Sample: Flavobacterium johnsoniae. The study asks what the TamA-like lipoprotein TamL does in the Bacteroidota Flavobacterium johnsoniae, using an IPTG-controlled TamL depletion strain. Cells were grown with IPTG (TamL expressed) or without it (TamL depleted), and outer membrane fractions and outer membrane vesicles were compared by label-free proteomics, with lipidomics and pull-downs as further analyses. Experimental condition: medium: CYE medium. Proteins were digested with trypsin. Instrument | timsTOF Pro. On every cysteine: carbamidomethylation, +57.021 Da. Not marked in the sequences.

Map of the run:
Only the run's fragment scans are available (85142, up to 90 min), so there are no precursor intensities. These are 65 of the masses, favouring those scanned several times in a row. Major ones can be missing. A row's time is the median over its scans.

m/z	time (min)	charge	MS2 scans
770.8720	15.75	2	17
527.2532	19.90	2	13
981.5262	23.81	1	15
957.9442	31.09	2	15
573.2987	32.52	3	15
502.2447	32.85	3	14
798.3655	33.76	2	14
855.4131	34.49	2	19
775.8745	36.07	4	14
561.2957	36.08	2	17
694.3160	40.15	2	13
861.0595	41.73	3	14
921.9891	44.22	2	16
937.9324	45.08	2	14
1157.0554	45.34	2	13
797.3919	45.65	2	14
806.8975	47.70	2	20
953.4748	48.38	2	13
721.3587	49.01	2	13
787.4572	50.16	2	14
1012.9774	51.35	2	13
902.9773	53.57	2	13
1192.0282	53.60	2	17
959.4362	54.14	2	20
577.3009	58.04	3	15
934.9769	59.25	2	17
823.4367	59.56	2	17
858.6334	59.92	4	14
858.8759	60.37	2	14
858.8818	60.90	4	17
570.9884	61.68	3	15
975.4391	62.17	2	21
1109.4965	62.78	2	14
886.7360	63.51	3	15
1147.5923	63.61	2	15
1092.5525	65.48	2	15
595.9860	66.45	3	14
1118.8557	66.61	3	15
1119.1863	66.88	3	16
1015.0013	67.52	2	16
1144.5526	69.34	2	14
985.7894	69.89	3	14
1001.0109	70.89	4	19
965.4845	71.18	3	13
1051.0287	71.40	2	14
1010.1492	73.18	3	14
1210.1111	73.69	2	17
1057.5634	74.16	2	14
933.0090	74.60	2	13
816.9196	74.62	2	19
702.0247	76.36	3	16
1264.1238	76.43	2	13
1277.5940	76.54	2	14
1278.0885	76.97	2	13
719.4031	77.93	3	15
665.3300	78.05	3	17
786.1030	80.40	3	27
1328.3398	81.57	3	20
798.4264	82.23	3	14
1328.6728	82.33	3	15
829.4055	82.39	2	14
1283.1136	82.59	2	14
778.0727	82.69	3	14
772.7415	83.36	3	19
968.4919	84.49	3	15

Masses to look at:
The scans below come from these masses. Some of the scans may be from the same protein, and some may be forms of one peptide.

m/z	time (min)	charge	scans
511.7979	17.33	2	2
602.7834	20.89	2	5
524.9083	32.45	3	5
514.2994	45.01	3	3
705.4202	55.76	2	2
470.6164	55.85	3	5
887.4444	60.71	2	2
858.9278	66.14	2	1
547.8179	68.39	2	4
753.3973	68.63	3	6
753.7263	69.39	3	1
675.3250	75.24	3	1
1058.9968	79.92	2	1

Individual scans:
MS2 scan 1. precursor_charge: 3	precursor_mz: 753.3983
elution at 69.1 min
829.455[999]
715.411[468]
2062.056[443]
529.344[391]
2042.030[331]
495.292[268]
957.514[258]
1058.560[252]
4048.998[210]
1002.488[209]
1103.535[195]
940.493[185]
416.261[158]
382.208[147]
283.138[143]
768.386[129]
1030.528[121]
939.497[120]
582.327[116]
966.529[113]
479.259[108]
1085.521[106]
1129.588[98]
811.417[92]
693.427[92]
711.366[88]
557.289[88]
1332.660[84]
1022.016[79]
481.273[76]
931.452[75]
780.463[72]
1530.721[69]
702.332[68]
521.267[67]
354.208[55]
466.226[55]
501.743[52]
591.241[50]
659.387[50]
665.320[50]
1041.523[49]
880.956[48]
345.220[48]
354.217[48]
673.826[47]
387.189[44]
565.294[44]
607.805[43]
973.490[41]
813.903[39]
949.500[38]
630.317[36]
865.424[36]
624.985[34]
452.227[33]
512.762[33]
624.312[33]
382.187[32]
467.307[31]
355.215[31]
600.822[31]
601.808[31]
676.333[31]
Matched peaks: 345.220: y3 +LGR; 416.261: y4 +A; 529.344: y5 +L; 715.411: y7 +GE; 829.455: y8 +N; 957.514: y9 +Q; 479.259: y9^2; 1058.560: y10 +T; 565.294: y11^2 +A; 1030.528: y20^2; 481.273: b5; 693.427: b7 +VL; 780.463: b8 +S; 966.529: b10 +EG; 1129.588: b11 +Y; 939.497: y9-18; 940.493: y9-17; 1041.523: y10-17; 521.267: y10-17^2; 1332.660: y13-17; 880.956: y17-17^2; 973.490: y19-17^2; 2042.030: y20-18; 1022.016: y20-17^2; 949.500: b10-17; 283.138: PGQ internal; 382.208: VPGQ internal; 387.189: LSEG internal; 495.292: PGQVL internal; 582.327: PGQVLS internal
Candidate peptides:
* VVPGQVLSEGYATQNGELALGR, 99%
From: DNA-directed RNA polymerase subunit beta (rpoB, A5FIJ3)

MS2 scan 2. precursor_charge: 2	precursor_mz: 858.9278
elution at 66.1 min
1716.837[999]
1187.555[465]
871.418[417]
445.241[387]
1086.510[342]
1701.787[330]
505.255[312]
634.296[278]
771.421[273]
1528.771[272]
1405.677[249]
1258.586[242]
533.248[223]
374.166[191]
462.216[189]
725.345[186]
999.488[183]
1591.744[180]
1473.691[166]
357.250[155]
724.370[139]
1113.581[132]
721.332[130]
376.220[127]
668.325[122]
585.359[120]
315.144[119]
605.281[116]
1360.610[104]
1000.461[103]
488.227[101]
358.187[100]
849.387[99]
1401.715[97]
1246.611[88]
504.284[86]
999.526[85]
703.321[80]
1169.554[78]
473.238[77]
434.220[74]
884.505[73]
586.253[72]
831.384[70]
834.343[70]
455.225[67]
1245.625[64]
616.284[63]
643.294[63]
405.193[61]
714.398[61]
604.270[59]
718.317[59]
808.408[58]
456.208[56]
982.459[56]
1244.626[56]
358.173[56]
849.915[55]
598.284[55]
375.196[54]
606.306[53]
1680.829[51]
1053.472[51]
Matched peaks: 357.250: y3 +LPK; 585.359: y5 +EV; 714.398: y6 +E; 771.421: y7 +G; 884.505: y8 +L; 999.526: y9 +D; 1113.581: y10 +N; 1244.626: y11 +M; 1528.771: y14 +QGV; 808.408: y15^2 +S; 374.166: b4; 473.238: b5 +V; 604.270: b6 +M; 718.317: b7 +N; 1360.610: b13; 1473.691: b14 +L; 455.225: b5-18; 456.208: b5-17; 445.241: a5; 849.915: precursor-18^2; 1716.837: precursor; 1245.625: y11 13C
Candidate peptides:
* TSQGVMNDLGEEVLPK, 99%
From: DNA-directed RNA polymerase subunit beta (rpoB, A5FIJ3)

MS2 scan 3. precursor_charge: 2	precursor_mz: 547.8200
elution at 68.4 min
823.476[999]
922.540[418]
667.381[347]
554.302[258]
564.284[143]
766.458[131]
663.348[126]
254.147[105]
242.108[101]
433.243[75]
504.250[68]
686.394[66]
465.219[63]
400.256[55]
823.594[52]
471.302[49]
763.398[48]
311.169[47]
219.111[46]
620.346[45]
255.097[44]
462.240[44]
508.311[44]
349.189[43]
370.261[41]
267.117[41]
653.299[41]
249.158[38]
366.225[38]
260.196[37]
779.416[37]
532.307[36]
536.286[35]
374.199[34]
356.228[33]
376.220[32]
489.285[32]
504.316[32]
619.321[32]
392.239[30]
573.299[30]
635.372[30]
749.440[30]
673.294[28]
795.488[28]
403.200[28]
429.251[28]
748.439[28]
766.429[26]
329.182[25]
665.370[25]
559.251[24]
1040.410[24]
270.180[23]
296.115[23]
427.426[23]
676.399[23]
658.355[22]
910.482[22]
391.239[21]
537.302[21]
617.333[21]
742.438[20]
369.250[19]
Matched peaks: 260.196: y2 +LK; 391.239: y3 +M; 554.302: y4 +Y; 667.381: y5 +I; 766.458: y6 +V; 823.476: y7 +G; 922.540: y8 +V; 329.182: b4; 749.440: y6-17; 254.147: b3-18; 311.169: b4-18; 686.394: b7-18; 270.180: GVI internal; 369.250: VGVI internal; 433.243: GVIY internal
Candidate peptides:
* ATVGVIYMLK, 99%
From: DNA-directed RNA polymerase subunit beta (rpoB, A5FIJ3)

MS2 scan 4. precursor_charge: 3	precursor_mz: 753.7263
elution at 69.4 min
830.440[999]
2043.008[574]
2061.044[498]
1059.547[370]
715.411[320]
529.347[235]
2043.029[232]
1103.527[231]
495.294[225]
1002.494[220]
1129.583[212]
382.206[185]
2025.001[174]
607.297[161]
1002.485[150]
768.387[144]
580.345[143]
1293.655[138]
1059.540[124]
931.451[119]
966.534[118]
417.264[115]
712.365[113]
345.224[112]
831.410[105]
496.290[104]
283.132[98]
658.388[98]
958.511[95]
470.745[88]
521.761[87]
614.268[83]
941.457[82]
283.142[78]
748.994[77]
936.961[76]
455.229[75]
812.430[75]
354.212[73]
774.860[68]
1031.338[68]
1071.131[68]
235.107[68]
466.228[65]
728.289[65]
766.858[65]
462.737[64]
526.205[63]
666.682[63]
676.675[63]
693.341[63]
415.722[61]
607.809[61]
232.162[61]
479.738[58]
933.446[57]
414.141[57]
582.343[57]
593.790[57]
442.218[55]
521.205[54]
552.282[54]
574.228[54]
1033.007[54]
Compared with scan 1, this peptide measures about 0.98 Da heavier. The peaks in common include that scan's b10, b11, y3, y5 and y7. Shifted by that mass: that scan's y8 to 830.440, y9 to 958.511, y10 to 1059.540.
Matched peaks: 345.224: y3 +LGR; 529.347: y5 +LA; 658.388: y6 +E; 715.411: y7 +G; 830.440: y8 +N[Deamidated]; 415.722: y8^2; 958.511: y9 +Q; 1059.540: y10 +T; 1293.655: y12 +YA; 2061.044: y20; 580.345: b6; 966.534: b10; 1129.583: b11 +Y; 812.430: y8-18; 941.457: y9-17; 470.745: y9-18^2; 521.761: y10-17^2; 774.860: y15-18^2; 831.410: y16-18^2; 2043.008: y20-18; 235.107: YA internal; 283.142: PGQ internal; 382.206: VPGQ internal; 495.294: PGQVL internal
Candidate peptides:
* VVPGQVLSEGYATQN[Deamidated]GELALGR, 99%
From: DNA-directed RNA polymerase subunit beta (rpoB, A5FIJ3)

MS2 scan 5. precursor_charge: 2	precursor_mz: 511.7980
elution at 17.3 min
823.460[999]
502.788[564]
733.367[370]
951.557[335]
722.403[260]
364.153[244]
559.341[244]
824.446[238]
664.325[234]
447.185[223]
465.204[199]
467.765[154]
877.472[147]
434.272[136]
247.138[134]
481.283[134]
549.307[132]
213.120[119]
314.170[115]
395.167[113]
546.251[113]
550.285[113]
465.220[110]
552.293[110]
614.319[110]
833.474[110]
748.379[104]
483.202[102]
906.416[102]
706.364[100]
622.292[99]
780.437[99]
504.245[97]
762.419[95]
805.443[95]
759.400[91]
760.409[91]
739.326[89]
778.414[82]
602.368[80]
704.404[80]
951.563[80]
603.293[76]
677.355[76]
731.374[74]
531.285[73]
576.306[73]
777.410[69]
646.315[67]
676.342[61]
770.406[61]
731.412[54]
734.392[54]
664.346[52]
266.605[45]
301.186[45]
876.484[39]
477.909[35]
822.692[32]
Matched peaks: 559.341: y5; 722.403: y6 +Y; 823.460: y7 +T; 951.557: y8 +K; 301.186: b3 +AKT; 664.325: b6 +YEA; 777.410: b7 +I; 876.484: b8 +V; 704.404: y6-18; 805.443: y7-18; 467.765: y8-17^2; 646.315: b6-18; 759.400: b7-18; 502.788: precursor-18^2; 314.170: EAI internal
Candidate peptides:
* AKTYEAIVK, 99%
From: DNA-directed RNA polymerase subunit beta (rpoB, A5FIJ3)

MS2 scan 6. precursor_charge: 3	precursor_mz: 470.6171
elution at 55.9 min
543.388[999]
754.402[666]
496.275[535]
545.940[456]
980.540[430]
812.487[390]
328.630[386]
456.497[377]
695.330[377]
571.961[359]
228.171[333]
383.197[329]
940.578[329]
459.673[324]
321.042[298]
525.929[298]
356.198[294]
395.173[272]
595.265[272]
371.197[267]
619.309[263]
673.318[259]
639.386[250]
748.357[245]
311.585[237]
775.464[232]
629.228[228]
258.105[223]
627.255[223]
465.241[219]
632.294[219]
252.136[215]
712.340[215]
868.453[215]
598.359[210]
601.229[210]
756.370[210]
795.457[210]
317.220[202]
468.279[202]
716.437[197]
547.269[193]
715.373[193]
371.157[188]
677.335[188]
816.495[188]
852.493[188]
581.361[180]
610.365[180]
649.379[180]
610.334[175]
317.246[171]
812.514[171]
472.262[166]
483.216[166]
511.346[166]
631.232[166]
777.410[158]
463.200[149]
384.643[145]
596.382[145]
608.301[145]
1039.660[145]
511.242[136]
Matched peaks: 317.220: y3 +IGK; 543.388: y5 +IL; 812.487: y8 +PGD; 940.578: y9 +K; 1039.660: y10 +V; 371.197: b4; 598.359: b6 +VK; 980.540: b10; 795.457: y8-17
Candidate peptides:
* IGAEVKPGDILIGK, 90%
From: DNA-directed RNA polymerase subunit beta (rpoB, A5FIJ3)

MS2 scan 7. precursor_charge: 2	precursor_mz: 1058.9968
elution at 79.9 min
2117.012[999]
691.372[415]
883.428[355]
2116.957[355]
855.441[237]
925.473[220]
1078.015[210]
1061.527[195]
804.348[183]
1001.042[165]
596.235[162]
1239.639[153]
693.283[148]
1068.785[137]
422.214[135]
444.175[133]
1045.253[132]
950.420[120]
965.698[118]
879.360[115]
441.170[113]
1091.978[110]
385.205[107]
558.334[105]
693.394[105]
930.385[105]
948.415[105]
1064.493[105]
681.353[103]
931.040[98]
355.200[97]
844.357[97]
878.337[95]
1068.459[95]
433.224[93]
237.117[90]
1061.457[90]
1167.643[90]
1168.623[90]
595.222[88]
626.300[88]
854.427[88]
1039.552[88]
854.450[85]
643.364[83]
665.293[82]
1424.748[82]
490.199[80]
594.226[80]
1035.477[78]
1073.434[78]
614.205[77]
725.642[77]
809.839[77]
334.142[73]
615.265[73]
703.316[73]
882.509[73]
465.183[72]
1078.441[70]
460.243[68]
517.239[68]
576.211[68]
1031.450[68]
Matched peaks: 691.372: y7; 854.427: y8 +Y; 925.473: y9 +A; 334.142: b3 +FGE; 465.183: b4 +M; 594.226: b5 +E; 693.283: b6 +V; 879.360: b7 +W; 950.420: b8 +A; 883.428: y16-18^2; 576.211: b5-18; 665.293: a6; 2117.012: precursor; 385.205: ALEA internal
Candidate peptides:
* FGEMEVWALEAYGASSTLR, 90%
From: DNA-directed RNA polymerase subunit beta (rpoB, A5FIJ3)

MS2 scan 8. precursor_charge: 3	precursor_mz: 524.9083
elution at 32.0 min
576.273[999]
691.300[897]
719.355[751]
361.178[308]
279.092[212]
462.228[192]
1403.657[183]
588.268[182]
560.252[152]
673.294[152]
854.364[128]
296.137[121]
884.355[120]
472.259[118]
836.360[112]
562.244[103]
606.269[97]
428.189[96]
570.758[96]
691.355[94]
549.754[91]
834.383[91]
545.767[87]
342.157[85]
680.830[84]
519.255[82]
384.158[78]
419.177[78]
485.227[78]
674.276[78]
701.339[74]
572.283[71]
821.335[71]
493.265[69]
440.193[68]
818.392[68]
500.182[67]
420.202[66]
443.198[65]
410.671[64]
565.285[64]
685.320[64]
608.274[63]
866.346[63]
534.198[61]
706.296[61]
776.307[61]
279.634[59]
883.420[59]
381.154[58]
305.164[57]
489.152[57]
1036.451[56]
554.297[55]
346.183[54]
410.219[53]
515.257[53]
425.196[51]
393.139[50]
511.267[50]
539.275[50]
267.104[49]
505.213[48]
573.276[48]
Matched peaks: 361.178: y3 +GER; 462.228: y4 +T; 519.255: y5 +G; 576.273: y6 +G; 691.300: y7 +D; 854.364: y8 +Y; 342.157: b3 +FGH; 443.198: b4 +T; 606.269: b5 +Y; 719.355: b6 +L; 279.634: y6-18^2; 673.294: y7-18; 674.276: y7-17; 836.360: y8-18; 419.177: y8-17^2; 425.196: b4-18; 588.268: b5-18; 701.339: b6-18; 1036.451: b9-18; 691.355: a6; 296.137: GHT internal; 393.139: YDGG internal
Candidate peptides:
* FGHTYLYDGGTGER, 99%
From: DNA-directed RNA polymerase subunit beta (rpoB, A5FIJ3)

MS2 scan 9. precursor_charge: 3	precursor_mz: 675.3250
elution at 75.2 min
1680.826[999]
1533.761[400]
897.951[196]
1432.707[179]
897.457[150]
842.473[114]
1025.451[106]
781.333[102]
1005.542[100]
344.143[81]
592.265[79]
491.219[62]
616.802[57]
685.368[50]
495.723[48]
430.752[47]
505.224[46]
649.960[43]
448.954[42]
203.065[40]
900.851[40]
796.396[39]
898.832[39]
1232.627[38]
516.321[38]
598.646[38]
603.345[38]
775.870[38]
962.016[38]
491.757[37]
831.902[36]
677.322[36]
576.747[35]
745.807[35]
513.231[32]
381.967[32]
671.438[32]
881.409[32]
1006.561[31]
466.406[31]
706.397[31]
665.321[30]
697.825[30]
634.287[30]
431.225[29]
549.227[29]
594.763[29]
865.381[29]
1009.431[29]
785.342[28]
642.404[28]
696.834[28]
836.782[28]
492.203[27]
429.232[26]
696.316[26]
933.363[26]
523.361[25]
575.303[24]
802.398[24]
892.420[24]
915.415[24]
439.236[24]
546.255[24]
Matched peaks: 516.321: y4; 603.345: y5 +S; 616.802: y10^2; 1432.707: y12 +SI; 1533.761: y13 +T; 1680.826: y14 +F; 897.457: y15^2 +I; 598.646: y15^3; 344.143: b3 +DDI; 491.219: b4 +F; 592.265: b5 +T; 831.902: y14-18^2; 203.065: a2; 897.951: y15^2 13C
Candidate peptides:
* DDIFTSIHVDDYSLEVR, 90%
From: DNA-directed RNA polymerase subunit beta (rpoB, A5FIJ3)

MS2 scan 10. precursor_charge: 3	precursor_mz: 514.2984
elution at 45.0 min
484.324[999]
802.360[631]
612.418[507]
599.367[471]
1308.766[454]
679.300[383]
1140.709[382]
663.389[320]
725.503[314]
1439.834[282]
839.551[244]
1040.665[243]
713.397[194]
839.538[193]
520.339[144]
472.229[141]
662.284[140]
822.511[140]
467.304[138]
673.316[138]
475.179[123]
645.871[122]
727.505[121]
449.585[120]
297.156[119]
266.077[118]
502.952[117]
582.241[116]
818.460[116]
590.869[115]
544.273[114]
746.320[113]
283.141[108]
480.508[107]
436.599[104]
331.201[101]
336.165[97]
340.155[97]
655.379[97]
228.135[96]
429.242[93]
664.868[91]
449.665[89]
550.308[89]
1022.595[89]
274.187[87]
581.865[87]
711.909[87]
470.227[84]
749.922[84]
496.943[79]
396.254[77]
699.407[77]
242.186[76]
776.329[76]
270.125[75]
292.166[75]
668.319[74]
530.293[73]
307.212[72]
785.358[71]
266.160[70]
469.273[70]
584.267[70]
Matched peaks: 274.187: y2 +VR; 484.324: y4 +PI; 612.418: y5 +K; 725.503: y6 +L; 839.551: y7 +N; 520.339: y9^2 +SI; 1140.709: y10 +T; 599.367: y11^2 +G; 1439.834: y13 +NQ; 822.511: y7-17; 1308.766: y12-17; 711.909: y13-17^2; 228.135: IN internal; 242.186: LK internal
Candidate peptides:
* TNQGTSINLKPIVR, 99%
From: DNA-directed RNA polymerase subunit beta (rpoB, A5FIJ3)

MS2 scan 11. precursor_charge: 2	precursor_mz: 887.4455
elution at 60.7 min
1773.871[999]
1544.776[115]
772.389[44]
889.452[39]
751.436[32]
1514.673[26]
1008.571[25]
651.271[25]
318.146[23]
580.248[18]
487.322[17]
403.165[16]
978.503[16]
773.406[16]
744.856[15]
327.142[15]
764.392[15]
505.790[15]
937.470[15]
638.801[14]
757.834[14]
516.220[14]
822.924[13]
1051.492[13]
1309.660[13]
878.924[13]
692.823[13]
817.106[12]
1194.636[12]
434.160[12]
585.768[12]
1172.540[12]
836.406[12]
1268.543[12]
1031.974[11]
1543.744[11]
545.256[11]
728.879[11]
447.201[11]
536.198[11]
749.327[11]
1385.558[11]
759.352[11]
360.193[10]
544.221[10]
Matched peaks: 487.322: y4; 751.436: y6 +TY; 1008.571: y8 +EK; 1194.636: y10 +AD; 1309.660: y11 +D; 728.879: y12^2 +F; 1543.744: y13 +S; 772.389: y13^2; 318.146: b3 +MVS; 580.248: b5 +FD; 651.271: b6 +A; 1514.673: b13; 757.834: b13^2; 447.201: b4-18; 749.327: b13-17^2; 878.924: precursor-17^2; 1773.871: precursor
Candidate peptides:
* MVSFDADEKTYNLIK, 99%
From: DNA-directed RNA polymerase subunit beta (rpoB, A5FIJ3)

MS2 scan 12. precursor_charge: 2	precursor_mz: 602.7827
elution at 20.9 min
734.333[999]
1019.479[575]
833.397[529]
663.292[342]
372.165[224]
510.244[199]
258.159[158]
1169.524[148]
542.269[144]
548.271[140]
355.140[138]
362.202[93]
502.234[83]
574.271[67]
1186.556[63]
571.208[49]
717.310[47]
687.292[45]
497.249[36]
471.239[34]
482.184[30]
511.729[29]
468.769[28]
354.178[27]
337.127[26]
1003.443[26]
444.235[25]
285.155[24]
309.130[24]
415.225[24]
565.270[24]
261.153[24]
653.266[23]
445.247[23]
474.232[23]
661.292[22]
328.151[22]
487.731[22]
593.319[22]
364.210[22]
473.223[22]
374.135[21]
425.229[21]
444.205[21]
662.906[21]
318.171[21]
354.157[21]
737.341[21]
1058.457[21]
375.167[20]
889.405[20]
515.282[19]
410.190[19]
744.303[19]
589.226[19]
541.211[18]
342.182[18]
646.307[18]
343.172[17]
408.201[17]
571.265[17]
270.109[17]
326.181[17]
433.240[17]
Matched peaks: 261.153: y2 +NK; 362.202: y3 +T; 433.240: y4 +A; 548.271: y5 +D; 663.292: y6 +D; 734.333: y7 +A; 833.397: y8 +V; 1019.479: y9 +W; 510.244: y9^2; 574.271: y10^2 +Q; 372.165: b3 +GQW; 471.239: b4 +V; 542.269: b5 +A; 1058.457: b10; 415.225: y4-18; 717.310: y7-17; 408.201: y8-18^2; 565.270: y10-18^2; 354.157: b3-18; 355.140: b3-17
Candidate peptides:
* GQWVADDATNK, 99%
From: DNA-directed RNA polymerase subunit beta (rpoB, A5FIJ3)

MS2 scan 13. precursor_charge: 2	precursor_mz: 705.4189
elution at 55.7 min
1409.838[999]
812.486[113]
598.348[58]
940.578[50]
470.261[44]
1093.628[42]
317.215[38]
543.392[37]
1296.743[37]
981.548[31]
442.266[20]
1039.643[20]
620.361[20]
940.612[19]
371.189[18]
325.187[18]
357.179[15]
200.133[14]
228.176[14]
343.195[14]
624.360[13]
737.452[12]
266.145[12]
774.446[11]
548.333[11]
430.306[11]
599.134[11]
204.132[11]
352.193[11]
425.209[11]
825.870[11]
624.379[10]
The same neutral mass as scan 6, at another charge and at about the same time. Shared peaks include that scan's b4, b6, y3, y5, y8, y9 and y10.
Matched peaks: 204.132: y2 +GK; 317.215: y3 +I; 430.306: y4 +L; 543.392: y5 +I; 812.486: y8 +PGD; 940.578: y9 +K; 1039.643: y10 +V; 620.361: y12^2 +AE; 1296.743: y13 +G; 371.189: b4; 470.261: b5 +V; 598.348: b6 +K; 1093.628: b11; 343.195: a4; 442.266: a5
Candidate peptides:
* IGAEVKPGDILIGK, 99%
From: DNA-directed RNA polymerase subunit beta (rpoB, A5FIJ3)

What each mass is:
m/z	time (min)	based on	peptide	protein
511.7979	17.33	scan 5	AKTYEAIVK	rpoB
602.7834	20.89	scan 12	GQWVADDATNK	rpoB
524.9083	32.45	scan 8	FGHTYLYDGGTGER	rpoB
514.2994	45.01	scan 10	TNQGTSINLKPIVR	rpoB
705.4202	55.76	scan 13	IGAEVKPGDILIGK	rpoB
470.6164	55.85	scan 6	IGAEVKPGDILIGK	rpoB
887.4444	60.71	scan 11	MVSFDADEKTYNLIK	rpoB
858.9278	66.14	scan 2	TSQGVMNDLGEEVLPK	rpoB
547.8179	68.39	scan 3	ATVGVIYMLK	rpoB
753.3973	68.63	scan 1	VVPGQVLSEGYATQNGELALGR	rpoB
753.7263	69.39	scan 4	VVPGQVLSEGYATQN[Deamidated]GELALGR	rpoB
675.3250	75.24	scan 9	DDIFTSIHVDDYSLEVR	rpoB
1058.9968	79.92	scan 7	FGEMEVWALEAYGASSTLR	rpoB

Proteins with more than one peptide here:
- Scans 1, 2, 3, 4, 5, 6, 7, 8, 9, 10, 11, 12 and 13: 11 peptides of DNA-directed RNA polymerase subunit beta (rpoB, A5FIJ3). These scans cover residues 706-720, 724-737, 742-763, 790-806, 838-851, 946-961, 982-992, 1136-1149, 1154-1163, 1199-1217 and 1231-1239 of its 1270 residues.